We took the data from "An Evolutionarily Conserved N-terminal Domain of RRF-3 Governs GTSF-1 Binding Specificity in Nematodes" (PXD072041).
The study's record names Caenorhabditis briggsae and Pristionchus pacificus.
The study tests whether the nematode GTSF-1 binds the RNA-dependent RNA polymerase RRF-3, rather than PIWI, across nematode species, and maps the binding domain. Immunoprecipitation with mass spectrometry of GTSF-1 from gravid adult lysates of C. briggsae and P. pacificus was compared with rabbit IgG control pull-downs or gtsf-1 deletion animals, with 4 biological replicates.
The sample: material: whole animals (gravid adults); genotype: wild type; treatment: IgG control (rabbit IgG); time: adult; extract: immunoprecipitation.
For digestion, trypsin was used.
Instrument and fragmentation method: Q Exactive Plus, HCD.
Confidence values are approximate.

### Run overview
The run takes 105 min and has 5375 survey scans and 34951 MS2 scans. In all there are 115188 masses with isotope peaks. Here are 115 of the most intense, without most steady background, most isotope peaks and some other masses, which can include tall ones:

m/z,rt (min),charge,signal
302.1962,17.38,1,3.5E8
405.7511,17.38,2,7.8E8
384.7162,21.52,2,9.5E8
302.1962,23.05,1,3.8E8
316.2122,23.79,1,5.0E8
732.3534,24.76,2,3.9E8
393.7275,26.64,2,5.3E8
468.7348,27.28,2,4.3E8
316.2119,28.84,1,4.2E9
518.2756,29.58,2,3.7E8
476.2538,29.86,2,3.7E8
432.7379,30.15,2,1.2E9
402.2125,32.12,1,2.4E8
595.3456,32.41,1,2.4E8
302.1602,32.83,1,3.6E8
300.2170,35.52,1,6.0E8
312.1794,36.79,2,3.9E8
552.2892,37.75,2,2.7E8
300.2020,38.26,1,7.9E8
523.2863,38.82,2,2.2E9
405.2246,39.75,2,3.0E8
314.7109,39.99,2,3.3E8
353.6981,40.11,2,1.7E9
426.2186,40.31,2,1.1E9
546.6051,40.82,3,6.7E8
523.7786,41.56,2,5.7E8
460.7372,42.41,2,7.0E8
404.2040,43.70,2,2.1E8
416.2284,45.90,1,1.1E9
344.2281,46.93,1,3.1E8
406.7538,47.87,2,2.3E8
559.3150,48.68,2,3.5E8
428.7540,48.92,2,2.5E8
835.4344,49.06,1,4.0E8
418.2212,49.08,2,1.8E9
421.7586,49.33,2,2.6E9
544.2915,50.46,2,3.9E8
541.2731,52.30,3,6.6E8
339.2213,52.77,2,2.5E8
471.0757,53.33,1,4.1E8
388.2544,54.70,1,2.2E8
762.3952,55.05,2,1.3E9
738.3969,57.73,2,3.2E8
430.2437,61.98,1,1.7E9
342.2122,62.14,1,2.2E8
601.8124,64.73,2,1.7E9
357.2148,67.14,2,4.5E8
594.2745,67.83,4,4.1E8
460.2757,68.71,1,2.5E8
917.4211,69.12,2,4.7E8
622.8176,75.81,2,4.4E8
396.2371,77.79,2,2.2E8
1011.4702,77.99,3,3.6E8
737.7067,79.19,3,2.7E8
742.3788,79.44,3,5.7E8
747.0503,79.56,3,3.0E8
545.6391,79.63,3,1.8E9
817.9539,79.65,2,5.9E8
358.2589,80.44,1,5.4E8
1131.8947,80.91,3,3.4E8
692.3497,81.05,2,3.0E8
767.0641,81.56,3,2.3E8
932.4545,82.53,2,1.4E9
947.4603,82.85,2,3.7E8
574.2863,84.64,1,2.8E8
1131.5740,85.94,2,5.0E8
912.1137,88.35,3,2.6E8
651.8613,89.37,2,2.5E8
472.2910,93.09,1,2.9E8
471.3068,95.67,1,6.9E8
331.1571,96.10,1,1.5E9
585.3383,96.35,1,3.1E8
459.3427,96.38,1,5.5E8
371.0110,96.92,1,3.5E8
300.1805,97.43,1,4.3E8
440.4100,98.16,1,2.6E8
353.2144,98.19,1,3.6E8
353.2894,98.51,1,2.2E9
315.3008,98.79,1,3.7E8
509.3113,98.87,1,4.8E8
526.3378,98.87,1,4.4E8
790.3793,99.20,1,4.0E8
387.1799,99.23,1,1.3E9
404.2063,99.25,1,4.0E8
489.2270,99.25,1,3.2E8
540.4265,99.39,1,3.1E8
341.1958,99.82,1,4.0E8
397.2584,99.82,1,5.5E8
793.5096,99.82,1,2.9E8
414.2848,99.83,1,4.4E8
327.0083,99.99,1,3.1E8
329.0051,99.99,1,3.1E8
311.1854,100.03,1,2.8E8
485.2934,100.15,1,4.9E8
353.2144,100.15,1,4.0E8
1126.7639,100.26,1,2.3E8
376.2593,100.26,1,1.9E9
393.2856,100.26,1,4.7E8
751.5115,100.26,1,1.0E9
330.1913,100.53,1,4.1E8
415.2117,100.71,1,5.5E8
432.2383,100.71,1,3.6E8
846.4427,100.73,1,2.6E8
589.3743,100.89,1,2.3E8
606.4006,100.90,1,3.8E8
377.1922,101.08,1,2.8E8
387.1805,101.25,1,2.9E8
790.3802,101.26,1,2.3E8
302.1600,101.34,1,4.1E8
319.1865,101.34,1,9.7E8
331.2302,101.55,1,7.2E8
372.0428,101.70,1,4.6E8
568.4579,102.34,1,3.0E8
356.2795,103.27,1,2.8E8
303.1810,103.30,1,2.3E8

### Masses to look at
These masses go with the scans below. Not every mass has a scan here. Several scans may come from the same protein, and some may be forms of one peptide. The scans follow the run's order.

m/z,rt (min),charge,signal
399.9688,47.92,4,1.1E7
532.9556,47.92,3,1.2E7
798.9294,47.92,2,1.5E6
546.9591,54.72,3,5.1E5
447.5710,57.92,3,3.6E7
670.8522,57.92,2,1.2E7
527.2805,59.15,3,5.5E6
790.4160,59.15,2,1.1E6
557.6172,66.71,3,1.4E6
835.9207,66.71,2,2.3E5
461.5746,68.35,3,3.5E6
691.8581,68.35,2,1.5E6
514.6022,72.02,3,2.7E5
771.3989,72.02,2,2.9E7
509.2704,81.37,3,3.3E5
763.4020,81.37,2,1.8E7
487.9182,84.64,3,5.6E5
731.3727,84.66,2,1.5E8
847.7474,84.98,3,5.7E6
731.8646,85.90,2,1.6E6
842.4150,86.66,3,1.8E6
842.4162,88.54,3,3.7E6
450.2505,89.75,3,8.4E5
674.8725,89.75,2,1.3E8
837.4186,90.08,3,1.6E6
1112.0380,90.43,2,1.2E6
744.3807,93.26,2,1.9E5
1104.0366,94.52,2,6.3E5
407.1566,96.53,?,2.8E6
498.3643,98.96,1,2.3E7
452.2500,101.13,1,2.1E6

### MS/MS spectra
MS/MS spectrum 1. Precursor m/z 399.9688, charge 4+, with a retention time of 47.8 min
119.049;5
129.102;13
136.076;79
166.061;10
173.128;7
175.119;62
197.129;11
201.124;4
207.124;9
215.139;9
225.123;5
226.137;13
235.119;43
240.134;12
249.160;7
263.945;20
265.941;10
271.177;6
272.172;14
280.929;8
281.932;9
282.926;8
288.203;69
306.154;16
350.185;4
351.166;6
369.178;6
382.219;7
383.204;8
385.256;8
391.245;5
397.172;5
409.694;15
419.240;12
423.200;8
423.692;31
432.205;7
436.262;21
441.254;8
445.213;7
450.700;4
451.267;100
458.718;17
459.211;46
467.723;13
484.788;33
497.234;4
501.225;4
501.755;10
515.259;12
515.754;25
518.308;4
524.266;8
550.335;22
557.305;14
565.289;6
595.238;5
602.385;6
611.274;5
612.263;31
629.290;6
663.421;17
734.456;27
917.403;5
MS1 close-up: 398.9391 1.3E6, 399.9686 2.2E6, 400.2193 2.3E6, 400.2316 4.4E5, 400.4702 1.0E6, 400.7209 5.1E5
Top hit: QKEQDPHALVYIR, 99%
Source protein: Vit-6 (WBGene00278499, A0A2A6BXK3, Pristionchus pacificus)
Fragment ions:
ion	m/z
y(1)	175.119
y(2)	288.203
y(3)	451.267
y(3)^2	226.137
y(4)	550.335
y(5)	663.421
y(6)	734.456
y(7)^2	436.262
y(8)^2	484.788
b(5)	629.290
b(7)^2	432.205
b(8)^2	467.723
b(9)^2	524.266
y(2)-17	271.177
b(2)-17	240.134
b(3)-17	369.178
b(4)-17	497.234
b(5)-18	611.274
b(5)-17	612.263
b(7)-18^2	423.200
b(7)-17^2	423.692
b(8)-18^2	458.718
b(8)-17^2	459.211
b(9)-18^2	515.259
b(9)-17^2	515.754
b(10)-17^2	565.289
internal-PH-28	207.124
internal-PH	235.119
internal-PHA	306.154
internal-PHAL	419.240
internal-PHALV	518.308
imm(Y)	136.076

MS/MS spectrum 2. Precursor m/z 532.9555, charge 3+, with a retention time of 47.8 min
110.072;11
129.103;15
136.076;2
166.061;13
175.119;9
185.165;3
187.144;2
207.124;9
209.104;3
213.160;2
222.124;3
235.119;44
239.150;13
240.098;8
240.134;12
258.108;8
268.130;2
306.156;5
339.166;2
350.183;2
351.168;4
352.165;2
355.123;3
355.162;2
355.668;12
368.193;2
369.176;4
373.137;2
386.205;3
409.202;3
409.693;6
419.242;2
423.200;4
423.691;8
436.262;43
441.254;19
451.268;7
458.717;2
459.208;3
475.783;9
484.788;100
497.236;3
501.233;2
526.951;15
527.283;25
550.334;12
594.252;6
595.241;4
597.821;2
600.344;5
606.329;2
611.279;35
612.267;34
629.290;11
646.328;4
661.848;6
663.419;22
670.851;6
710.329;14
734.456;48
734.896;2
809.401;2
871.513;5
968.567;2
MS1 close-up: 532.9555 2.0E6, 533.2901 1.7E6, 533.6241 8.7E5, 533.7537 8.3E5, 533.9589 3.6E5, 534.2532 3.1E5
Same neutral mass as scan 1, at another charge and at about the same time. Recurring here: scan 1's b(5), y(1), y(3), y(4), y(5), y(6), y(7)^2 and y(8)^2.
Top hit: QKEQDPHALVYIR, 99%
Source protein: Vit-6 (WBGene00278499, A0A2A6BXK3, Pristionchus pacificus)
Fragment ions:
ion	m/z
y(1)	175.119
y(3)	451.268
y(4)	550.334
y(5)	663.419
y(6)	734.456
y(7)	871.513
y(7)^2	436.262
y(8)	968.567
y(8)^2	484.788
y(10)^2	606.329
y(11)^2	670.851
y(12)^2	734.896
b(3)	386.205
b(5)	629.290
y(10)-17^2	597.821
y(11)-18^2	661.848
b(2)-18	239.150
b(2)-17	240.134
b(3)-18	368.193
b(3)-17	369.176
b(4)-17	497.236
b(5)-18	611.279
b(5)-17	612.267
b(6)-17^2	355.162
b(7)-18^2	423.200
b(7)-17^2	423.691
b(8)-18^2	458.717
b(8)-17^2	459.208
b(11)-18^2	646.328
parent-18^3	526.951
parent-17^3	527.283
internal-LV-28	185.165
internal-PH-28	207.124
internal-HA	209.104
internal-LV	213.160
internal-PH	235.119
internal-EQ-18	240.098
internal-EQ	258.108
internal-PHA	306.156
internal-EQD-18	355.123
internal-EQD	373.137
internal-PHAL	419.242
internal-KEQD	501.233
imm(H)	110.072
imm(Y)	136.076

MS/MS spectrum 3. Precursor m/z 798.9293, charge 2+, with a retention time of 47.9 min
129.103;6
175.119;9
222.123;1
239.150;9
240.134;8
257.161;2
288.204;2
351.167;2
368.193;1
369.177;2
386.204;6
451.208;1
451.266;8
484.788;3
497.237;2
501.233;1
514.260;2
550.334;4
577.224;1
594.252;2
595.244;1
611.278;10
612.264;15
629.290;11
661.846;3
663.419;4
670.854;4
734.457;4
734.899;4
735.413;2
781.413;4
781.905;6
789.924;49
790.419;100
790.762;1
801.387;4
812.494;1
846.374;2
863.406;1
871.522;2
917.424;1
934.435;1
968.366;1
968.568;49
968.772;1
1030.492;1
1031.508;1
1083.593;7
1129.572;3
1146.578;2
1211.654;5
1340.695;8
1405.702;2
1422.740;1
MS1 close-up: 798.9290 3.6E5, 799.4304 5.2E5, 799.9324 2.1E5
The same neutral mass as scan 2, at another charge and at about the same time. Recurring here: that scan's y(4), y(5), y(6), y(7), y(8), y(8)^2, y(11)^2 and y(12)^2.
Top hit: QKEQDPHALVYIR, 99%
Source protein: Vit-6 (WBGene00278499, A0A2A6BXK3, Pristionchus pacificus)
Fragment ions:
ion	m/z
y(1)	175.119
y(2)	288.204
y(3)	451.266
y(4)	550.334
y(5)	663.419
y(6)	734.457
y(7)	871.522
y(8)	968.568
y(8)^2	484.788
y(9)	1083.593
y(10)	1211.654
y(11)	1340.695
y(11)^2	670.854
y(12)^2	734.899
b(2)	257.161
b(3)	386.204
b(4)	514.260
b(5)	629.290
b(7)	863.406
b(8)	934.435
b(12)	1422.740
y(11)-18^2	661.846
b(2)-18	239.150
b(2)-17	240.134
b(3)-18	368.193
b(3)-17	369.177
b(4)-17	497.237
b(5)-18	611.278
b(5)-17	612.264
b(7)-17	846.374
b(9)-17	1030.492
b(10)-17	1129.572
b(12)-17	1405.702
parent-18^2	789.924
parent-17^2	790.419
internal-KEQD	501.233

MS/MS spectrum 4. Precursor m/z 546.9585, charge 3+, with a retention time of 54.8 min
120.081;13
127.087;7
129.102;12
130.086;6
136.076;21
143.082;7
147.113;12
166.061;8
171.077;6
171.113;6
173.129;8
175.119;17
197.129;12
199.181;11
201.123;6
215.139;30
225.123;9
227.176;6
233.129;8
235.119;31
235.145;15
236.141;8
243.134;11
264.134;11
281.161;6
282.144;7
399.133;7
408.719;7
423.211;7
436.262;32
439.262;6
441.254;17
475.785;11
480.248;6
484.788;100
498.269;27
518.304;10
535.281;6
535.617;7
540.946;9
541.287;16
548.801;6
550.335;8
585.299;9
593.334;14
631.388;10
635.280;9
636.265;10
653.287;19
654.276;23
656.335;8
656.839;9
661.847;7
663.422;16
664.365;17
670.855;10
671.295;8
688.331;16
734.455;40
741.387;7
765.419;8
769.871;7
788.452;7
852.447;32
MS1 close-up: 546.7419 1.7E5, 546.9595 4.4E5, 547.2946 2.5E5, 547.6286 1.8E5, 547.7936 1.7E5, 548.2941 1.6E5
Relative to scan 1, the neutral mass is about 42.01 Da heavier. The peaks in common include scan 1's y(1), y(4), y(5), y(6), y(7)^2 and y(8)^2. Moved by the same mass: that scan's b(5) to 671.295.
Top hit: (ac)-QKEQDPHALVYIR, 90%
Source protein: Vit-6 (WBGene00278499, A0A2A6BXK3, Pristionchus pacificus)
Fragment ions:
ion	m/z
y(1)	175.119
y(4)	550.335
y(5)	663.422
y(6)	734.455
y(7)^2	436.262
y(8)^2	484.788
y(11)^2	670.855
b(1)	171.077
b(5)	671.295
y(11)-18^2	661.847
b(2)-18	281.161
b(2)-17	282.144
b(5)-18	653.287
b(5)-17	654.276
a(1)	143.082
parent-17^3	541.287
internal-PH	235.119
imm(Y)	136.076

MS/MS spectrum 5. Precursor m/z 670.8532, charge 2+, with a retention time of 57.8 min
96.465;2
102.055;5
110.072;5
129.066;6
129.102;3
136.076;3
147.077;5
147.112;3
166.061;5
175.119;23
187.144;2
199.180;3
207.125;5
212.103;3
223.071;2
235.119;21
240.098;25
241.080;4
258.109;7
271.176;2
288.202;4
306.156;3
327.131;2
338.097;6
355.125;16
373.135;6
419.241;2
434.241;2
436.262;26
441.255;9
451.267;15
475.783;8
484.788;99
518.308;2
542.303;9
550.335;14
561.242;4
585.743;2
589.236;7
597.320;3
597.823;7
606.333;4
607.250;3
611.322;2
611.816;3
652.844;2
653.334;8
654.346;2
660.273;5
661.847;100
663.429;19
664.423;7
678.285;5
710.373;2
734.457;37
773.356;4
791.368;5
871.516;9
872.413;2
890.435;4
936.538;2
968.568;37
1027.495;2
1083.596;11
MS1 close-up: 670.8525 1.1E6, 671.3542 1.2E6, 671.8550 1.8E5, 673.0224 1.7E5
Compared with scan 3, this peptide measures about 256.15 Da lighter. Recurring here: scan 3's y(2), y(3), y(4), y(6), y(7), y(8), y(8)^2 and y(9). Shifted by that mass: that scan's b(4) to 258.109 (b(2) here), b(5) to 373.135 (b(3) here), b(7) to 607.250 (b(5) here), b(8) to 678.285 (b(6) here).
Top hit: EQDPHALVYIR, 99%
Source protein: Vit-6 (WBGene00278499, A0A2A6BXK3, Pristionchus pacificus)
Fragment ions:
ion	m/z
y(1)	175.119
y(2)	288.202
y(3)	451.267
y(4)	550.335
y(6)	734.457
y(7)	871.516
y(7)^2	436.262
y(8)	968.568
y(8)^2	484.788
y(9)	1083.596
y(9)^2	542.303
y(10)^2	606.333
b(2)	258.109
b(3)	373.135
b(5)	607.250
b(6)	678.285
b(7)	791.368
b(8)	890.435
y(2)-17	271.176
y(3)-17	434.241
y(10)-18^2	597.320
y(10)-17^2	597.823
b(2)-18	240.098
b(2)-17	241.080
b(3)-18	355.125
b(5)-18	589.236
b(6)-18	660.273
b(7)-18	773.356
a(1)	102.055
parent-18^2	661.847
internal-PH-28	207.125
internal-PH	235.119
internal-PHA	306.156
internal-PHAL	419.241
internal-PHALV	518.308
imm(H)	110.072
imm(Y)	136.076

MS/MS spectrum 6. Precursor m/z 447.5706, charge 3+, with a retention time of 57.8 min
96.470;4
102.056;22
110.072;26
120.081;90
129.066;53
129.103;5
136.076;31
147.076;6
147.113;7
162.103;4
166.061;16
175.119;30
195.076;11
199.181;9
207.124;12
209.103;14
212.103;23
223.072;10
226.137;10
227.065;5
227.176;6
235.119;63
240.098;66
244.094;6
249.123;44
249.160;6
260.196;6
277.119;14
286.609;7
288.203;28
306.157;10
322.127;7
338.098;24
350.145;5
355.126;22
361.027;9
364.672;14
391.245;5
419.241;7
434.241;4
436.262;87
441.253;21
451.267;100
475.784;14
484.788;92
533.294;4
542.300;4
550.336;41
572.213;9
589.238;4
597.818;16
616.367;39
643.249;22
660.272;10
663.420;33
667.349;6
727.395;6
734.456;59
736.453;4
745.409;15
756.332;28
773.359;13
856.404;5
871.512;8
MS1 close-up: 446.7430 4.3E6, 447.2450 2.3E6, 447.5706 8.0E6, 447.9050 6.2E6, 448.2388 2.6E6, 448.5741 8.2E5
The same neutral mass as scan 5, in a different charge state and at about the same time. Shared peaks include scan 5's y(2), y(3), y(4), y(6), y(7), y(7)^2, y(8)^2 and y(9)^2.
Top hit: EQDPHALVYIR, 99%
Source protein: Vit-6 (WBGene00278499, A0A2A6BXK3, Pristionchus pacificus)
Fragment ions:
ion	m/z
y(1)	175.119
y(2)	288.203
y(3)	451.267
y(3)^2	226.137
y(4)	550.336
y(5)	663.420
y(6)	734.456
y(7)	871.512
y(7)^2	436.262
y(8)^2	484.788
y(9)^2	542.300
y(3)-17	434.241
y(9)-18^2	533.294
y(10)-17^2	597.818
b(2)-18	240.098
b(3)-18	355.126
b(5)-18	589.238
b(6)-18	660.272
b(7)-18	773.359
a(1)	102.056
internal-PH-28	207.124
internal-HA	209.103
internal-PH	235.119
internal-QD	244.094
internal-PHA	306.157
internal-DPH	350.145
internal-PHAL	419.241
imm(H)	110.072
imm(Y)	136.076

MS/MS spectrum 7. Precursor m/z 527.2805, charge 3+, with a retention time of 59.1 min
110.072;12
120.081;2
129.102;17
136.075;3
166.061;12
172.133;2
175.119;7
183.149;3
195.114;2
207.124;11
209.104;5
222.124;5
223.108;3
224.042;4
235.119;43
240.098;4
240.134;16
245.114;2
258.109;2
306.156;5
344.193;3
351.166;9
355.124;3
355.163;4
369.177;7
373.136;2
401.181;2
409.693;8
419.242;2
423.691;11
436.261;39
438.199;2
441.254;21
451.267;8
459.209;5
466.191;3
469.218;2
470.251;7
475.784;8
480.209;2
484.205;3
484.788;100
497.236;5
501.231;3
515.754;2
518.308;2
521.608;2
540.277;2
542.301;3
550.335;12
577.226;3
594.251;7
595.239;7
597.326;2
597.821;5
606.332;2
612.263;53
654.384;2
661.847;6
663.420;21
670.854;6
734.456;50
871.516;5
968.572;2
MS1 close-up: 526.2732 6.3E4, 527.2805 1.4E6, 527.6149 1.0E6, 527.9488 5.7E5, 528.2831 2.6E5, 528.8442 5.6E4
Against scan 3, this peptide measures about 17.02 Da lighter. The peaks in common include that scan's y(3), y(4), y(5), y(6), y(7), y(8), y(8)^2 and y(11)^2. Moved by the same mass: scan 3's b(2) to 240.134, b(3) to 369.177, b(4) to 497.236, b(5) to 612.263.
Top hit: (pyro)-QKEQDPHALVYIR, 99%
Source protein: Vit-6 (WBGene00278499, A0A2A6BXK3, Pristionchus pacificus)
Fragment ions:
ion	m/z
y(1)	175.119
y(3)	451.267
y(4)	550.335
y(5)	663.420
y(6)	734.456
y(7)	871.516
y(7)^2	436.261
y(8)	968.572
y(8)^2	484.788
y(9)^2	542.301
y(10)^2	606.332
y(11)^2	670.854
b(2)	240.134
b(3)	369.177
b(4)	497.236
b(5)	612.263
b(6)^2	355.163
b(7)^2	423.691
b(8)^2	459.209
b(9)^2	515.754
y(10)-18^2	597.326
y(10)-17^2	597.821
y(11)-18^2	661.847
b(2)-18	222.124
b(2)-17	223.108
b(3)-18	351.166
b(4)-17	480.209
b(5)-18	594.251
b(5)-17	595.239
parent-17^3	521.608
internal-PH-28	207.124
internal-HA	209.104
internal-PH	235.119
internal-EQ-18	240.098
internal-EQ	258.109
internal-PHA	306.156
internal-EQD-18	355.124
internal-EQD	373.136
internal-PHAL	419.242
internal-KEQD	501.231
internal-PHALV	518.308
imm(H)	110.072
imm(Y)	136.075

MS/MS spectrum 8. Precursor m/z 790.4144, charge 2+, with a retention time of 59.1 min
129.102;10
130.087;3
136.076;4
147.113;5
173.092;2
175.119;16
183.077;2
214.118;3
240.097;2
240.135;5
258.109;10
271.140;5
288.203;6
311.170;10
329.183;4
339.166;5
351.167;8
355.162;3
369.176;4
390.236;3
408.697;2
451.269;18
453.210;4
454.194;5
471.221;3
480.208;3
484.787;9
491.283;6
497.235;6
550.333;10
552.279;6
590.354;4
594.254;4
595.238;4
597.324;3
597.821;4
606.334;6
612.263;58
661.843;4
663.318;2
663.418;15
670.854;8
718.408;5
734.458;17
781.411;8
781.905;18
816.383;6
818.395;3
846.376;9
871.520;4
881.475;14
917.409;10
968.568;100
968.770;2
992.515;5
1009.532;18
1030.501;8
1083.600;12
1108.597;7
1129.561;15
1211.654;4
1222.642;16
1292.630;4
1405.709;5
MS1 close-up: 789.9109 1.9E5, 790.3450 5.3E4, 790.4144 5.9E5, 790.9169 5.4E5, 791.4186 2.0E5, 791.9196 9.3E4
Same neutral mass as scan 7, in a different charge state and at about the same time. The peaks in common include that scan's y(4), y(5), y(6), y(7), y(8), y(8)^2, y(10)^2 and y(11)^2.
Top hit: (pyro)-QKEQDPHALVYIR, 99%
Source protein: Vit-6 (WBGene00278499, A0A2A6BXK3, Pristionchus pacificus)
Fragment ions:
ion	m/z
y(1)	175.119
y(2)	288.203
y(3)	451.269
y(4)	550.333
y(5)	663.418
y(6)	734.458
y(7)	871.520
y(8)	968.568
y(8)^2	484.787
y(9)	1083.600
y(10)	1211.654
y(10)^2	606.334
y(11)^2	670.854
b(2)	240.135
b(3)	369.176
b(4)	497.235
b(5)	612.263
b(6)^2	355.162
b(7)	846.376
b(8)	917.409
b(9)	1030.501
b(10)	1129.561
b(11)	1292.630
b(12)	1405.709
y(10)-18^2	597.324
y(10)-17^2	597.821
y(11)-18^2	661.843
b(3)-18	351.167
b(4)-17	480.208
b(5)-18	594.254
b(5)-17	595.238
parent-18^2	781.411
parent-17^2	781.905
internal-EQ-18	240.097
internal-EQ	258.109
imm(Y)	136.076

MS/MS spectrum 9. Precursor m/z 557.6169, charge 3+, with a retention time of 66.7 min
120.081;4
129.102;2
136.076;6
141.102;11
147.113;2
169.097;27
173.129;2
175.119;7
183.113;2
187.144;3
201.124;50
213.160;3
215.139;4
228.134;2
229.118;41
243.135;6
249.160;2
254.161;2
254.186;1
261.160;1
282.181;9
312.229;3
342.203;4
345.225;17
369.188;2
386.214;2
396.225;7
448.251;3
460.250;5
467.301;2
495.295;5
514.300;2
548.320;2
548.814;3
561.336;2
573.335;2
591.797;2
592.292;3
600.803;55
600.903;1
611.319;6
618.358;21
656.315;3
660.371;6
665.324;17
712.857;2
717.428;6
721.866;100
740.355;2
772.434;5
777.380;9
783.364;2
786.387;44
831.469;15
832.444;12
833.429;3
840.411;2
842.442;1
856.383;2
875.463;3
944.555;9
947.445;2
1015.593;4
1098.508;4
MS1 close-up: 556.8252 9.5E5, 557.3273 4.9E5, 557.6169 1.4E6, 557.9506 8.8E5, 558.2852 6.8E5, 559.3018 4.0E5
Top hit: VELEPRN(deam)GDSLDGLR, 95%
Source protein: Vit-6 (WBGene00278499, A0A2A6BXK3, Pristionchus pacificus)
Fragment ions:
ion	m/z
y(1)	175.119
y(3)	345.225
y(4)	460.250
y(5)	573.335
y(6)	660.371
y(9)	947.445
y(11)^2	600.803
y(12)^2	665.324
y(13)^2	721.866
y(14)^2	786.387
b(2)	229.118
b(3)	342.203
b(10)	1098.508
y(11)-18^2	591.797
y(11)-17^2	592.292
y(12)-18^2	656.315
y(13)-18^2	712.857
y(14)-18^2	777.380
b(14)-17^2	740.355
a(2)	201.124
internal-EL-28	215.139
internal-EL	243.135
internal-PR	254.161
internal-PRN(deam)	369.188

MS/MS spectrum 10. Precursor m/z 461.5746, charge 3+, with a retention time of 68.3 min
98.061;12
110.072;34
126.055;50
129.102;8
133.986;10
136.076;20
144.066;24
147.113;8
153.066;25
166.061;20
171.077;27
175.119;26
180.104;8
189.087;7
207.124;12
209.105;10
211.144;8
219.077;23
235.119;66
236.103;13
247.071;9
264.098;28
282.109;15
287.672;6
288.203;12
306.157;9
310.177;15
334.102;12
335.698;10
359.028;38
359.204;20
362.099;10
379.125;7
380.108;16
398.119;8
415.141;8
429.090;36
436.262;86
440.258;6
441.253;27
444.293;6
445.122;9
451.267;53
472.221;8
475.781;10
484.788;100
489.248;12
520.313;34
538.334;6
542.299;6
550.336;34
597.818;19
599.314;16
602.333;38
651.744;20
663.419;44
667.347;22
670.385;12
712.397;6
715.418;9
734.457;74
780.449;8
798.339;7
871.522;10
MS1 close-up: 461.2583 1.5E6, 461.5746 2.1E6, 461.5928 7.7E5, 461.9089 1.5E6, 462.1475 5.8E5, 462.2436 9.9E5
Relative to scan 5, this peptide measures about 42.01 Da heavier. Shared peaks include that scan's y(2), y(3), y(4), y(6), y(7), y(7)^2, y(8)^2 and y(9)^2.
Top hit: (ac)-EQDPHALVYIR, 75%; else something else, 25%
Source protein: Vit-6 (WBGene00278499, A0A2A6BXK3, Pristionchus pacificus), if the peptide is right
Fragment ions:
ion	m/z
y(1)	175.119
y(2)	288.203
y(3)	451.267
y(4)	550.336
y(5)	663.419
y(6)	734.457
y(7)	871.522
y(7)^2	436.262
y(8)^2	484.788
y(9)^2	542.299
y(10)-17^2	597.818
b(2)-18	282.109
b(3)-17	398.119
a(1)	144.066
internal-PH-28	207.124
internal-HA	209.105
internal-PH	235.119
internal-PHA	306.157
imm(H)	110.072
imm(Y)	136.076

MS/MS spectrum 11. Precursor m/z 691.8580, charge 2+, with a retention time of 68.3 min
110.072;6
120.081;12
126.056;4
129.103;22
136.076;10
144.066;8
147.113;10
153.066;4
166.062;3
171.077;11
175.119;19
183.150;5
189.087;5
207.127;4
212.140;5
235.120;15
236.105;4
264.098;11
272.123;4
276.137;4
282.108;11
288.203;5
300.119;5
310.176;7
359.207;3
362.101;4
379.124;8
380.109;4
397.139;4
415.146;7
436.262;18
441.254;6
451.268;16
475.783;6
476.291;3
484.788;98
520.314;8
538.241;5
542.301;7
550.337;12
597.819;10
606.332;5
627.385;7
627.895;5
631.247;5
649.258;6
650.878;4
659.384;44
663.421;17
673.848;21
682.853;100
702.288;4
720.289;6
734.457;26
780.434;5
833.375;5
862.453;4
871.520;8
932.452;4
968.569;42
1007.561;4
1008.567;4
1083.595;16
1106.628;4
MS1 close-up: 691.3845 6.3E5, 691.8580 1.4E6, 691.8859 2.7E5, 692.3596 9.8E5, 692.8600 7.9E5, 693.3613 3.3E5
Compared with scan 5, this peptide measures about 42.01 Da heavier. Recurring here: scan 5's y(6), y(7), y(7)^2, y(8), y(8)^2, y(9), y(9)^2 and y(10)^2. Shifted by that mass: that scan's b(2) to 300.119, b(3) to 415.146, b(5) to 649.258, b(6) to 720.289, b(7) to 833.375.
Top hit: (ac)-EQDPHALVYIR, 80%; else something else, 20%
Source protein: Vit-6 (WBGene00278499, A0A2A6BXK3, Pristionchus pacificus), if the peptide is right
Fragment ions:
ion	m/z
y(1)	175.119
y(2)	288.203
y(3)	451.268
y(4)	550.337
y(5)	663.421
y(6)	734.457
y(7)	871.520
y(7)^2	436.262
y(8)	968.569
y(8)^2	484.788
y(9)	1083.595
y(9)^2	542.301
y(10)^2	606.332
b(2)	300.119
b(3)	415.146
b(5)	649.258
b(6)	720.289
b(7)	833.375
b(8)	932.452
y(10)-17^2	597.819
b(2)-18	282.108
b(3)-18	397.139
b(5)-18	631.247
b(6)-18	702.288
a(1)	144.066
a(2)	272.123
parent-18^2	682.853
internal-PH	235.120
imm(H)	110.072
imm(Y)	136.076

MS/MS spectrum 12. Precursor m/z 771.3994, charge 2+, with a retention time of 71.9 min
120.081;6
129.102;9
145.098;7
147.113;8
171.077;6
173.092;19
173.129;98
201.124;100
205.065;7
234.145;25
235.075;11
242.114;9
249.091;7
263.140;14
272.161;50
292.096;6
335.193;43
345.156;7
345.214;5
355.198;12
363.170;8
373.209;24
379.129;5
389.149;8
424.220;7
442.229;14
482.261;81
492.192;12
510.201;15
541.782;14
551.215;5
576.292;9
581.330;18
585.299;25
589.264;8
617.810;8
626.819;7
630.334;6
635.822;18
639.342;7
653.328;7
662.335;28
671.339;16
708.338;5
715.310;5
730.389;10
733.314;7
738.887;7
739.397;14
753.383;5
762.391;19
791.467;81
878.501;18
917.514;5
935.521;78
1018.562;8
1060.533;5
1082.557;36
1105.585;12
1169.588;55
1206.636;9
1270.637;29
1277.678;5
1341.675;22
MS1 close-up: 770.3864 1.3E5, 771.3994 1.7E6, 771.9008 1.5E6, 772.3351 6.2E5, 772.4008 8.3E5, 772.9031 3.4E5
Top hit: SIATSM(ox)GSPLVFTSK, 99%
Source protein: Vit-6 (WBGene00278499, A0A2A6BXK3, Pristionchus pacificus)
Fragment ions:
ion	m/z
y(1)	147.113
y(2)	234.145
y(3)	335.193
y(4)	482.261
y(5)	581.330
y(7)	791.467
y(8)	878.501
y(9)	935.521
y(10)	1082.557
y(10)^2	541.782
y(11)	1169.588
y(11)^2	585.299
y(12)	1270.637
y(12)^2	635.822
y(13)	1341.675
y(13)^2	671.339
b(2)	201.124
b(3)	272.161
b(4)	373.209
b(11)	1060.533
y(1)-18	129.102
y(9)-18	917.514
y(10)-64	1018.562
y(11)-64	1105.585
y(11)-18^2	576.292
y(12)-64	1206.636
y(12)-18^2	626.819
y(13)-64	1277.678
y(13)-64^2	639.342
y(13)-18^2	662.335
b(4)-18	355.198
b(5)-18	442.229
b(6)-18	589.264
b(8)-18	733.314
a(2)	173.129
a(4)	345.214
parent-64^2	739.397
parent-18^2	762.391
internal-AT-28	145.098
internal-AT	173.092
internal-M(ox)G	205.065
internal-SM(ox)	235.075
internal-GSP	242.114
internal-SM(ox)G	292.096
internal-SM(ox)GS	379.129
internal-M(ox)GSP	389.149
imm(F)	120.081

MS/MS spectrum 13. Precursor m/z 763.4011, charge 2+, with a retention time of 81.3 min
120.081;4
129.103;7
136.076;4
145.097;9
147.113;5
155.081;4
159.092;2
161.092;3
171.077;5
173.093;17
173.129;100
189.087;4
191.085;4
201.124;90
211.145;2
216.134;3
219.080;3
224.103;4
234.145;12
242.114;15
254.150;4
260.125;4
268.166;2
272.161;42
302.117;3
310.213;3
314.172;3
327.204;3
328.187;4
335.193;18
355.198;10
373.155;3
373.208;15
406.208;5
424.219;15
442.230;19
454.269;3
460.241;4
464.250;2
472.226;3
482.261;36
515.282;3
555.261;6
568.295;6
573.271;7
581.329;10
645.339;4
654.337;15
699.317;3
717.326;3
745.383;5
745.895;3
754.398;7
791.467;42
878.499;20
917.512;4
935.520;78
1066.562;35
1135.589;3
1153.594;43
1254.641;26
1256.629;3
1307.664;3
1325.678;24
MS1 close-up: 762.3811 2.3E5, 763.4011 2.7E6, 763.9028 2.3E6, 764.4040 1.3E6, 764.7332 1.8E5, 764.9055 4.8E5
Relative to scan 12, the neutral mass is about 16.00 Da lighter. Recurring here: that scan's y(1), y(2), y(3), y(4), y(5), y(7), y(8) and y(9). Shifted by that mass: that scan's y(10) to 1066.562, y(11) to 1153.594, y(12) to 1254.641, y(13) to 1325.678.
Top hit: SIATSMGSPLVFTSK, 99%
Source protein: Vit-6 (WBGene00278499, A0A2A6BXK3, Pristionchus pacificus)
Fragment ions:
ion	m/z
y(1)	147.113
y(2)	234.145
y(3)	335.193
y(4)	482.261
y(5)	581.329
y(7)	791.467
y(8)	878.499
y(9)	935.520
y(10)	1066.562
y(11)	1153.594
y(12)	1254.641
y(13)	1325.678
b(2)	201.124
b(3)	272.161
b(4)	373.208
b(5)	460.241
y(1)-18	129.103
y(2)-18	216.134
y(4)-18	464.250
y(9)-18	917.512
y(11)-18	1135.589
y(11)-18^2	568.295
y(13)-18	1307.664
y(13)-18^2	654.337
b(3)-18	254.150
b(4)-18	355.198
b(5)-18	442.230
b(6)-18	573.271
b(8)-18	717.326
a(2)	173.129
parent-18^2	754.398
internal-AT-28	145.097
internal-AT-18	155.081
internal-TS-28	161.092
internal-TS-18	171.077
internal-AT	173.093
internal-TS	189.087
internal-SM-28	191.085
internal-PL	211.145
internal-SM	219.080
internal-GSP-18	224.103
internal-GSP	242.114
internal-ATS	260.125
internal-PLV	310.213
internal-MGSP	373.155
imm(F)	120.081

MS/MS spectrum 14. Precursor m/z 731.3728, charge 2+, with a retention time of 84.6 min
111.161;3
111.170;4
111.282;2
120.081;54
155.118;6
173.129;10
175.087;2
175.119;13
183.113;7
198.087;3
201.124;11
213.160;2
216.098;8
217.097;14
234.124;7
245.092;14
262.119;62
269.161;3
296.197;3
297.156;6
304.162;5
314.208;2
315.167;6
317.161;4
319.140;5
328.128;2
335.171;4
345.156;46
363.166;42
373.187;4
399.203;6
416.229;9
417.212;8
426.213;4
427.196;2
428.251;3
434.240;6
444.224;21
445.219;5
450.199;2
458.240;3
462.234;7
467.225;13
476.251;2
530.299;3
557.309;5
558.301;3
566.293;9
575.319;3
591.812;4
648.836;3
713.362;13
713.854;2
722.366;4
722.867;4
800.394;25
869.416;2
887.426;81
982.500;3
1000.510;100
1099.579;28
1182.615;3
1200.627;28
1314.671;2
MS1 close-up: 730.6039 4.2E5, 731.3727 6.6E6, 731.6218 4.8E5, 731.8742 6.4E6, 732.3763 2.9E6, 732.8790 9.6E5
Top hit: FNTVLSSFVYER, 99%
Source protein: Vit-6 (WBGene00278499, A0A2A6BXK3, Pristionchus pacificus)
Fragment ions:
ion	m/z
y(1)	175.119
y(2)	304.162
y(3)	467.225
y(4)	566.293
y(5)	713.362
y(6)	800.394
y(7)	887.426
y(8)	1000.510
y(9)	1099.579
y(10)	1200.627
y(11)	1314.671
b(2)	262.119
b(3)	363.166
b(4)	462.234
b(5)	575.319
y(3)-17	450.199
y(7)-18	869.416
y(8)-18	982.500
y(10)-18	1182.615
y(10)-18^2	591.812
y(11)-18^2	648.836
b(2)-17	245.092
b(3)-18	345.156
b(5)-18	557.309
a(2)	234.124
a(3)	335.171
a(4)	434.240
parent-18^2	722.366
internal-TV-28	173.129
internal-TV-18	183.113
internal-NT-18	198.087
internal-TV	201.124
internal-VL	213.160
internal-NT	216.098
internal-TVL-18	296.197
internal-NTV-18	297.156
internal-TVL	314.208
internal-NTV	315.167
internal-NTVL	428.251
imm(F)	120.081
parent-18^2 isotope	722.867

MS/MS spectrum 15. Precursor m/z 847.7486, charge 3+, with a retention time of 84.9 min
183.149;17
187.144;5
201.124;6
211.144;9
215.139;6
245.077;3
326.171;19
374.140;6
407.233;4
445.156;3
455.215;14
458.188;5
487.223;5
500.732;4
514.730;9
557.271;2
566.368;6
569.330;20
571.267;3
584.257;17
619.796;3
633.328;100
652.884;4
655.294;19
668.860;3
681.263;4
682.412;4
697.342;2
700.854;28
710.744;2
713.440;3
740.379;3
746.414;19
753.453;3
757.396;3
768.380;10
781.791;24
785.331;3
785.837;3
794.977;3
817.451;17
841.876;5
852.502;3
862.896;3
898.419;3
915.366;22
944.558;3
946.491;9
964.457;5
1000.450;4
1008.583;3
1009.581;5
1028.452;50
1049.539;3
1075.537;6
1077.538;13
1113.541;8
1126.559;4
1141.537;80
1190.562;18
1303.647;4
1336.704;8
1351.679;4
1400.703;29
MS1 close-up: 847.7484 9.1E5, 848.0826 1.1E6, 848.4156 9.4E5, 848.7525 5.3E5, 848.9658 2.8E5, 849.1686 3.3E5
Top hit: FRDM(ox)DYALLPIDEEAIPEM(ox)IK, 99%
Source protein: Vit-6 (WBGene00278499, A0A2A6BXK3, Pristionchus pacificus)
Fragment ions:
ion	m/z
y(3)	407.233
y(5)	633.328
y(6)	746.414
y(7)	817.451
y(8)	946.491
y(9)	1075.537
y(10)	1190.562
y(11)	1303.647
y(12)	1400.703
y(12)^2	700.854
y(13)^2	757.396
b(5)	681.263
b(7)	915.366
b(7)^2	458.188
b(8)	1028.452
b(8)^2	514.730
b(9)	1141.537
b(9)^2	571.267
b(10)^2	619.796
b(11)	1351.679
b(14)^2	862.896
b(15)^2	898.419
y(5)-64	569.330
y(6)-64	682.412
y(7)-64	753.453
y(10)-64	1126.559
y(12)-64	1336.704
b(8)-64	964.457
b(9)-64	1077.538
a(9)	1113.541
internal-LP-28	183.149
internal-LP	211.144
internal-DE	245.077
internal-PID	326.171
internal-PEM(ox)	374.140
internal-DEEA	445.156
internal-PIDE	455.215
internal-IPEM(ox)	487.223
internal-PIDEE	584.257
internal-PIDEEA	655.294

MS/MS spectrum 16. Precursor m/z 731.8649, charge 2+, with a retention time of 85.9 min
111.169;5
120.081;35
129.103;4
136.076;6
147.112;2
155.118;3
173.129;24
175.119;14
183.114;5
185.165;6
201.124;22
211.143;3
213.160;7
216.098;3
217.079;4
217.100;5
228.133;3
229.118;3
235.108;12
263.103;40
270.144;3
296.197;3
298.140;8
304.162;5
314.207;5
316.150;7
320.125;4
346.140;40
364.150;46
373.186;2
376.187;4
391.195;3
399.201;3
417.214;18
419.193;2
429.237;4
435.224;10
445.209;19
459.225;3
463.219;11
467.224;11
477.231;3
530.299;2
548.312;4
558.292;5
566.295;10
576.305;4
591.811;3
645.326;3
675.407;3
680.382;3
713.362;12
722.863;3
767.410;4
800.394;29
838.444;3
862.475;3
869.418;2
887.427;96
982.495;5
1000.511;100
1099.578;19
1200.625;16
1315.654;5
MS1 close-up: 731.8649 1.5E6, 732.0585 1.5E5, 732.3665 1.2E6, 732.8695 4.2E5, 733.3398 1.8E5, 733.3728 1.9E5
Relative to scan 14, the neutral mass is about 0.98 Da heavier. Recurring here: that scan's y(3), y(4), y(5), y(6), y(7), y(8), y(9) and y(10). Shifted by that mass: scan 14's b(2) to 263.103, b(3) to 364.150, b(4) to 463.219, b(5) to 576.305, y(11) to 1315.654.
Top hit: FN(deam)TVLSSFVYER, 99%
Source protein: Vit-6 (WBGene00278499, A0A2A6BXK3, Pristionchus pacificus)
Fragment ions:
ion	m/z
y(1)	175.119
y(2)	304.162
y(3)	467.224
y(4)	566.295
y(5)	713.362
y(6)	800.394
y(7)	887.427
y(8)	1000.511
y(9)	1099.578
y(10)	1200.625
y(11)	1315.654
b(2)	263.103
b(3)	364.150
b(4)	463.219
b(5)	576.305
y(7)-18	869.418
y(8)-18	982.495
y(10)-18^2	591.811
b(3)-18	346.140
b(4)-18	445.209
b(5)-18	558.292
b(6)-18	645.326
a(2)	235.108
a(4)	435.224
a(5)	548.312
parent-18^2	722.863
internal-TV-28	173.129
internal-TV-18	183.114
internal-VL-28	185.165
internal-TV	201.124
internal-VL	213.160
internal-TVL-18	296.197
internal-N(deam)TV-18	298.140
internal-TVL	314.207
internal-N(deam)TV	316.150
internal-N(deam)TVL	429.237
imm(F)	120.081
imm(Y)	136.076

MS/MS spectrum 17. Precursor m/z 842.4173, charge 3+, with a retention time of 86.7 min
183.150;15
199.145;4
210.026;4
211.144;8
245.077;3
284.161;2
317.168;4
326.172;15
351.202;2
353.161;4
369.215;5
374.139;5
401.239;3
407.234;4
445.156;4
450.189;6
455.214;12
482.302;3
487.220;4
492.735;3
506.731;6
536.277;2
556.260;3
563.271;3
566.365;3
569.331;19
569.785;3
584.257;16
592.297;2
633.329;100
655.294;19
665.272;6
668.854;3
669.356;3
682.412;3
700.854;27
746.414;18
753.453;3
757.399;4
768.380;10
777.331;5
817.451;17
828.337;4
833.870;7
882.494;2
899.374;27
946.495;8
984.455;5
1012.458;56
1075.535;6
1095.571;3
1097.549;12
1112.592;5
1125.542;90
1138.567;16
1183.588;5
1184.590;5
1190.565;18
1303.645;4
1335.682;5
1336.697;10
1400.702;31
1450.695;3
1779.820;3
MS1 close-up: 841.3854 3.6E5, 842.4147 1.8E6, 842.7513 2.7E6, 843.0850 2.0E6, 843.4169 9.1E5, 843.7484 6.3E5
Against scan 15, this peptide measures about 15.99 Da lighter. Recurring here: that scan's y(7), y(8), y(9), y(10), y(11), y(12), y(12)^2 and y(13)^2. Moved by the same mass, divided by the ion's charge: that scan's b(5) to 665.272, b(7) to 899.374, b(7)^2 to 450.189, b(8) to 1012.458, b(8)^2 to 506.731.
Top hit: FRDMDYALLPIDEEAIPEM(ox)IK, 99%
Source protein: Vit-6 (WBGene00278499, A0A2A6BXK3, Pristionchus pacificus)
Fragment ions:
ion	m/z
y(3)	407.234
y(4)	536.277
y(5)	633.329
y(5)^2	317.168
y(6)	746.414
y(7)	817.451
y(8)	946.495
y(9)	1075.535
y(10)	1190.565
y(11)	1303.645
y(12)	1400.702
y(12)^2	700.854
y(13)^2	757.399
b(5)	665.272
b(6)	828.337
b(7)	899.374
b(7)^2	450.189
b(8)	1012.458
b(8)^2	506.731
b(9)	1125.542
b(9)^2	563.271
b(11)	1335.682
b(12)	1450.695
b(15)	1779.820
y(5)-64	569.331
y(6)-64	682.412
y(7)-64	753.453
y(8)-64	882.494
y(12)-64	1336.697
y(12)-64^2	668.854
a(9)	1097.549
internal-LP-28	183.150
internal-LP	211.144
internal-DE	245.077
internal-PID	326.172
internal-PEM(ox)	374.139
internal-DEEA	445.156
internal-PIDE	455.214
internal-IPEM(ox)	487.220
internal-PIDEE	584.257
internal-PIDEEA	655.294
y(12)-64^2 isotope	669.356

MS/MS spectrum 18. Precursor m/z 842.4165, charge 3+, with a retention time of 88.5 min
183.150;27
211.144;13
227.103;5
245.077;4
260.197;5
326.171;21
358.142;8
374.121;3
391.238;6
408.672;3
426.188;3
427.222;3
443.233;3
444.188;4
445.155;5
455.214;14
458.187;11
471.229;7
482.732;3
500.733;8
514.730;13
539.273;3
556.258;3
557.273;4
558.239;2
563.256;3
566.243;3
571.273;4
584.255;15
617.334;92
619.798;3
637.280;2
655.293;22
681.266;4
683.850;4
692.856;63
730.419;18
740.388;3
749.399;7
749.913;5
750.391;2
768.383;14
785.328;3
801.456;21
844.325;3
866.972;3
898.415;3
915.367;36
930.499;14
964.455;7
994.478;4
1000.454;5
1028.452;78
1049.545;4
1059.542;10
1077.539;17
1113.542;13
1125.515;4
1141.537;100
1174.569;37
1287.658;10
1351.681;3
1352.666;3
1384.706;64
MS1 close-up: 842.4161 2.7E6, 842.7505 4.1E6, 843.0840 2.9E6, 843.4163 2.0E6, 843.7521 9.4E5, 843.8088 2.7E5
Against scan 15, this peptide measures about 16.00 Da lighter. Recurring here: scan 15's b(7)^2, b(8), b(8)^2, b(9), b(9)^2, b(10)^2, b(11) and b(15)^2. Moved by the same mass: scan 15's y(3) to 391.238, y(5) to 617.334, y(6) to 730.419, y(7) to 801.456, y(8) to 930.499.
Top hit: FRDM(ox)DYALLPIDEEAIPEMIK, 99%
Source protein: Vit-6 (WBGene00278499, A0A2A6BXK3, Pristionchus pacificus)
Fragment ions:
ion	m/z
y(2)	260.197
y(3)	391.238
y(5)	617.334
y(6)	730.419
y(7)	801.456
y(8)	930.499
y(9)	1059.542
y(10)	1174.569
y(11)	1287.658
y(12)	1384.706
y(12)^2	692.856
y(13)^2	749.399
b(4)	566.243
b(5)	681.266
b(6)	844.325
b(7)	915.367
b(7)^2	458.187
b(8)	1028.452
b(8)^2	514.730
b(9)	1141.537
b(9)^2	571.273
b(10)^2	619.798
b(11)	1351.681
b(15)^2	898.415
y(12)-18^2	683.850
y(13)-18^2	740.388
b(8)-64	964.455
b(9)-64	1077.539
b(17)-18^2	994.478
a(8)	1000.454
a(9)	1113.542
internal-LP-28	183.150
internal-LP	211.144
internal-PE	227.103
internal-DE	245.077
internal-PID	326.171
internal-PEM	358.142
internal-DEE	374.121
internal-DEEA	445.155
internal-PIDE	455.214
internal-IPEM	471.229
internal-PIDEE	584.255
internal-PIDEEA	655.293

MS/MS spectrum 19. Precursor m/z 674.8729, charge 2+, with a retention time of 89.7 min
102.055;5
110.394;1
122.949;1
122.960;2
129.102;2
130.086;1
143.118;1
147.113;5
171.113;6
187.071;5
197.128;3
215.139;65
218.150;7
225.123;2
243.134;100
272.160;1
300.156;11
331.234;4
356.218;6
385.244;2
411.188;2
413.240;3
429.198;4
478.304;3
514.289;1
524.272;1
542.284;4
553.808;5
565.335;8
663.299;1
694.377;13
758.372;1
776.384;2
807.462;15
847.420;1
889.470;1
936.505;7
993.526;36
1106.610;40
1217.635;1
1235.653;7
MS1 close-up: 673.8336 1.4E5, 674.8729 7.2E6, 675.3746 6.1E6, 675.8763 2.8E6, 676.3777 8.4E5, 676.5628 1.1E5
Top hit: IELGEIESFLAK, 99%
Source protein: Vit-6 (WBGene00278499, A0A2A6BXK3, Pristionchus pacificus)
Fragment ions:
ion	m/z
y(1)	147.113
y(2)	218.150
y(3)	331.234
y(4)	478.304
y(5)	565.335
y(6)	694.377
y(7)	807.462
y(8)	936.505
y(9)	993.526
y(10)	1106.610
y(10)^2	553.808
y(11)	1235.653
b(2)	243.134
b(3)	356.218
b(4)	413.240
b(5)	542.284
y(1)-18	129.102
y(1)-17	130.086
y(11)-18	1217.635
b(2)-18	225.123
b(5)-18	524.272
a(2)	215.139
a(4)	385.244
a(5)	514.289
internal-LG-28	143.118
internal-LG	171.113
internal-GE	187.071
internal-ELG	300.156
internal-ELGE	429.198
imm(E)	102.055

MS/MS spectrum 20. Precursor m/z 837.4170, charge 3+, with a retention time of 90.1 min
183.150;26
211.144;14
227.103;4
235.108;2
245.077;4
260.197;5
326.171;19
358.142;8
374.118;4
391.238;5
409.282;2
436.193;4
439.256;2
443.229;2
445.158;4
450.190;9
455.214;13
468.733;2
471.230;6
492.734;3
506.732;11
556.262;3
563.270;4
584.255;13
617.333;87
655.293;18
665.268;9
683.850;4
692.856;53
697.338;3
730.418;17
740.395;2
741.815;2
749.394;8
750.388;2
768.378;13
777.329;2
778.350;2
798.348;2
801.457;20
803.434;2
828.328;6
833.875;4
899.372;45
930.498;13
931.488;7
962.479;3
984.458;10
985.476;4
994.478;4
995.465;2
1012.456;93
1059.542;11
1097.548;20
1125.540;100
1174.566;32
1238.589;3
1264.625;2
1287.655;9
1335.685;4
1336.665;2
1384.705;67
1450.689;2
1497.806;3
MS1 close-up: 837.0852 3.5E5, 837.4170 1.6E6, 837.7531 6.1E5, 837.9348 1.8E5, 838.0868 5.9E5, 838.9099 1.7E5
Top hit: FRDMDYALLPIDEEAIPEMIK with an M+1 precursor, 99%
Source protein: Vit-6 (WBGene00278499, A0A2A6BXK3, Pristionchus pacificus)
Fragment ions:
ion	m/z
y(2)	260.197
y(3)	391.238
y(5)	617.333
y(6)	730.418
y(7)	801.457
y(8)	930.498
y(9)	1059.542
y(10)	1174.566
y(11)	1287.655
y(12)	1384.705
y(12)^2	692.856
y(13)^2	749.394
b(5)	665.268
b(6)	828.328
b(7)	899.372
b(7)^2	450.190
b(8)	1012.456
b(8)^2	506.732
b(9)	1125.540
b(9)^2	563.270
b(11)	1335.685
y(12)-18^2	683.850
y(13)-18^2	740.395
a(8)	984.458
a(9)	1097.548
internal-LP-28	183.150
internal-LP	211.144
internal-PE	227.103
internal-YA	235.108
internal-DE	245.077
internal-PID	326.171
internal-PEM	358.142
internal-DEE	374.118
internal-LPID	439.256
internal-DEEA	445.158
internal-PIDE	455.214
internal-IPEM	471.230
internal-PIDEE	584.255
internal-PIDEEA	655.293

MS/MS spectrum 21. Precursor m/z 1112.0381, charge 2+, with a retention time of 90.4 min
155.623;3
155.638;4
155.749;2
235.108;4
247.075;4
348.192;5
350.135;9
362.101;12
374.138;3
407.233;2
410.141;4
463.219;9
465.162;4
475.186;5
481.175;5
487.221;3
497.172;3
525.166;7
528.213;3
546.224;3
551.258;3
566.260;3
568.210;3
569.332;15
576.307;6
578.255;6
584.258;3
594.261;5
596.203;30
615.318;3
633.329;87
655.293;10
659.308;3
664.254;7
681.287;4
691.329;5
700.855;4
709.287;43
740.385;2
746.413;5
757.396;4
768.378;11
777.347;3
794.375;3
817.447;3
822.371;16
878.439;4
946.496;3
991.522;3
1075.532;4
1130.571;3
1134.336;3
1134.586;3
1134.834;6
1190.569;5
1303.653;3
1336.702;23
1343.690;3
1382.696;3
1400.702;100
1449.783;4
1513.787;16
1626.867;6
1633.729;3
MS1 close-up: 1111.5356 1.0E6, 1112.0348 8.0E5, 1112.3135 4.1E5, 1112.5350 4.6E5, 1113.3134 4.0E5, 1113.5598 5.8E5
Top hit: DMDYALLPIDEEAIPEM(ox)IK with an M+1 precursor, 98%
Source protein: Vit-6 (WBGene00278499, A0A2A6BXK3, Pristionchus pacificus)
Fragment ions:
ion	m/z
y(3)	407.233
y(5)	633.329
y(6)	746.413
y(7)	817.447
y(8)	946.496
y(9)	1075.532
y(10)	1190.569
y(11)	1303.653
y(12)	1400.702
y(12)^2	700.855
y(13)	1513.787
y(13)^2	757.396
y(14)	1626.867
b(2)	247.075
b(3)	362.101
b(4)	525.166
b(5)	596.203
b(6)	709.287
b(7)	822.371
y(5)-64	569.332
y(5)-18	615.318
y(12)-64	1336.702
y(12)-18	1382.696
y(13)-64	1449.783
a(4)	497.172
a(5)	568.210
a(7)	794.375
internal-YA	235.108
internal-YAL	348.192
internal-DYA	350.135
internal-PEM(ox)	374.138
internal-MDY	410.141
internal-DYAL	463.219
internal-MDYA	481.175
internal-IPEM(ox)	487.221
internal-PIDEE	584.258
internal-PIDEEA	655.293

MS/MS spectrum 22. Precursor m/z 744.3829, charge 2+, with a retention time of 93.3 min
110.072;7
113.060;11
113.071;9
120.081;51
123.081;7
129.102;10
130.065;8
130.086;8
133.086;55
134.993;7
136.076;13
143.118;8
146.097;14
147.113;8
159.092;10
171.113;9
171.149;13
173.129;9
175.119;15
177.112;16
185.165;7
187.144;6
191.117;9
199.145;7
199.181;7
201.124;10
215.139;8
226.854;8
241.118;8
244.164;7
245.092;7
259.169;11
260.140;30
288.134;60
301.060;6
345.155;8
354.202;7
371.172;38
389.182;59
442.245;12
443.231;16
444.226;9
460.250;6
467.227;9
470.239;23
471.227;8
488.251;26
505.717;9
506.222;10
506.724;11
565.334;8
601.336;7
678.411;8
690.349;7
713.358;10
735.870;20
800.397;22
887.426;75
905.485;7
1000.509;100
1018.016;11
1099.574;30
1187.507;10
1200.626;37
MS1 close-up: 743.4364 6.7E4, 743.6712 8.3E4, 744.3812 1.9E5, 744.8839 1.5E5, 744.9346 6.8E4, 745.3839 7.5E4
Against scan 14, the neutral mass is about 26.02 Da heavier. Recurring here: that scan's y(1), y(3), y(5), y(6), y(7), y(8), y(9) and y(10). Shifted by that mass: scan 14's b(2) to 288.134, b(3) to 389.182, b(4) to 488.251, b(5) to 601.336.
Top hit: (+26)-FNTVLSSFVYER, 80%; else something else, 20%
Source protein: Vit-6 (WBGene00278499, A0A2A6BXK3, Pristionchus pacificus), if the peptide is right
Fragment ions:
ion	m/z
y(1)	175.119
y(3)	467.227
y(5)	713.358
y(6)	800.397
y(7)	887.426
y(8)	1000.509
y(9)	1099.574
y(10)	1200.626
b(2)	288.134
b(3)	389.182
b(4)	488.251
b(5)	601.336
b(3)-18	371.172
b(4)-18	470.239
b(4)-17	471.227
a(1)	146.097
a(2)	260.140
parent-17^2	735.870
internal-TV-28	173.129
internal-TV	201.124
imm(F)	120.081
imm(Y)	136.076

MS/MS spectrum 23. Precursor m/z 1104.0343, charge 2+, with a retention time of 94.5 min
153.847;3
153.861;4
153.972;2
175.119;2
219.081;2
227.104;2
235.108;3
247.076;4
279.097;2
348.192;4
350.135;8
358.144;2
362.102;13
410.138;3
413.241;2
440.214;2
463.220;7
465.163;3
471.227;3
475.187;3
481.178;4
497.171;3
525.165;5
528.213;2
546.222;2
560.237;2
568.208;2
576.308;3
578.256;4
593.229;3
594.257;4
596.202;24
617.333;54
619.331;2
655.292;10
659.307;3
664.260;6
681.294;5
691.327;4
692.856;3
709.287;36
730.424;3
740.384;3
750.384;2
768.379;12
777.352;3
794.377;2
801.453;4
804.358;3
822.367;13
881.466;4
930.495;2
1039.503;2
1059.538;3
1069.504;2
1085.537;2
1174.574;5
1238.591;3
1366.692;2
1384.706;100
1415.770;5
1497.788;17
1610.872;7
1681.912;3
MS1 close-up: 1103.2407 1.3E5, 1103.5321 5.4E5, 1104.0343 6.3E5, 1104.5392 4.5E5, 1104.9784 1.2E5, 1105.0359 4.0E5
Top hit: DMDYALLPIDEEAIPEMIK with an M+1 precursor, 90%
Source protein: Vit-6 (WBGene00278499, A0A2A6BXK3, Pristionchus pacificus)
Fragment ions:
ion	m/z
y(5)	617.333
y(6)	730.424
y(7)	801.453
y(8)	930.495
y(9)	1059.538
y(10)	1174.574
y(12)	1384.706
y(12)^2	692.856
y(13)	1497.788
y(14)	1610.872
y(15)	1681.912
b(2)	247.076
b(3)	362.102
b(4)	525.165
b(5)	596.202
b(6)	709.287
b(7)	822.367
y(12)-18	1366.692
b(7)-18	804.358
a(2)	219.081
a(4)	497.171
a(5)	568.208
a(6)	681.294
a(7)	794.377
internal-PE	227.104
internal-YA	235.108
internal-DY	279.097
internal-YAL	348.192
internal-DYA	350.135
internal-PEM	358.144
internal-MDY	410.138
internal-DYAL	463.220
internal-IPEM	471.227
internal-MDYA	481.178
internal-PIDEEA	655.292

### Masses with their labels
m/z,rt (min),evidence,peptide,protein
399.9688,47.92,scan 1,QKEQDPHALVYIR,Vit-6 (A0A2A6BXK3)
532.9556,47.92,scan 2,QKEQDPHALVYIR,Vit-6 (A0A2A6BXK3)
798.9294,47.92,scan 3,QKEQDPHALVYIR,Vit-6 (A0A2A6BXK3)
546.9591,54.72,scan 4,(ac)-QKEQDPHALVYIR,Vit-6 (A0A2A6BXK3)
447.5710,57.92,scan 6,EQDPHALVYIR,Vit-6 (A0A2A6BXK3)
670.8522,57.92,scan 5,EQDPHALVYIR,Vit-6 (A0A2A6BXK3)
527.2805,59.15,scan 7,(pyro)-QKEQDPHALVYIR,Vit-6 (A0A2A6BXK3)
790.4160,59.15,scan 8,(pyro)-QKEQDPHALVYIR,Vit-6 (A0A2A6BXK3)
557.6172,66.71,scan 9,VELEPRN(deam)GDSLDGLR,Vit-6 (A0A2A6BXK3)
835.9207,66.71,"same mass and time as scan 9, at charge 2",VELEPRN(deam)GDSLDGLR,Vit-6 (A0A2A6BXK3)
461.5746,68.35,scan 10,(ac)-EQDPHALVYIR (uncertain),"Vit-6 (A0A2A6BXK3), if the peptide is right"
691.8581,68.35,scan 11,(ac)-EQDPHALVYIR (uncertain),"Vit-6 (A0A2A6BXK3), if the peptide is right"
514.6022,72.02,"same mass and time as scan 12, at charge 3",SIATSM(ox)GSPLVFTSK,Vit-6 (A0A2A6BXK3)
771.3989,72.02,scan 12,SIATSM(ox)GSPLVFTSK,Vit-6 (A0A2A6BXK3)
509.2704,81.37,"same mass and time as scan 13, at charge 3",SIATSMGSPLVFTSK,Vit-6 (A0A2A6BXK3)
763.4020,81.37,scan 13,SIATSMGSPLVFTSK,Vit-6 (A0A2A6BXK3)
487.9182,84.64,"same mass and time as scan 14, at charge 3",FNTVLSSFVYER,Vit-6 (A0A2A6BXK3)
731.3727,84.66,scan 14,FNTVLSSFVYER,Vit-6 (A0A2A6BXK3)
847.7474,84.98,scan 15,FRDM(ox)DYALLPIDEEAIPEM(ox)IK,Vit-6 (A0A2A6BXK3)
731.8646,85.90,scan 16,FN(deam)TVLSSFVYER,Vit-6 (A0A2A6BXK3)
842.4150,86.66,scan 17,FRDMDYALLPIDEEAIPEM(ox)IK,Vit-6 (A0A2A6BXK3)
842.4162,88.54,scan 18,FRDM(ox)DYALLPIDEEAIPEMIK,Vit-6 (A0A2A6BXK3)
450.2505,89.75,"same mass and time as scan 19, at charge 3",IELGEIESFLAK,Vit-6 (A0A2A6BXK3)
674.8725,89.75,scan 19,IELGEIESFLAK,Vit-6 (A0A2A6BXK3)
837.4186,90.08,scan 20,FRDMDYALLPIDEEAIPEMIK with an M+1 precursor,Vit-6 (A0A2A6BXK3)
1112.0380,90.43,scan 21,DMDYALLPIDEEAIPEM(ox)IK with an M+1 precursor,Vit-6 (A0A2A6BXK3)
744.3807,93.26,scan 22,(+26)-FNTVLSSFVYER (uncertain),"Vit-6 (A0A2A6BXK3), if the peptide is right"
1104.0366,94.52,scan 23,DMDYALLPIDEEAIPEMIK with an M+1 precursor,Vit-6 (A0A2A6BXK3)
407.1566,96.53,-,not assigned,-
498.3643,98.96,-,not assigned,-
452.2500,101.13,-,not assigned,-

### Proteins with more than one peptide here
- Scans 1, 2, 3, 4, 5, 6, 7, 8, 9, 12, 13, 14, 15, 16, 17, 18, 19, 20, 21 and 23: 8 peptides of Vit-6 (WBGene00278499, A0A2A6BXK3, Pristionchus pacificus). These scans cover residues 815-848, 856-867, 871-882, 885-899 and 912-926 of its 1720 residues. Scans 10, 11 and 22 may belong here too.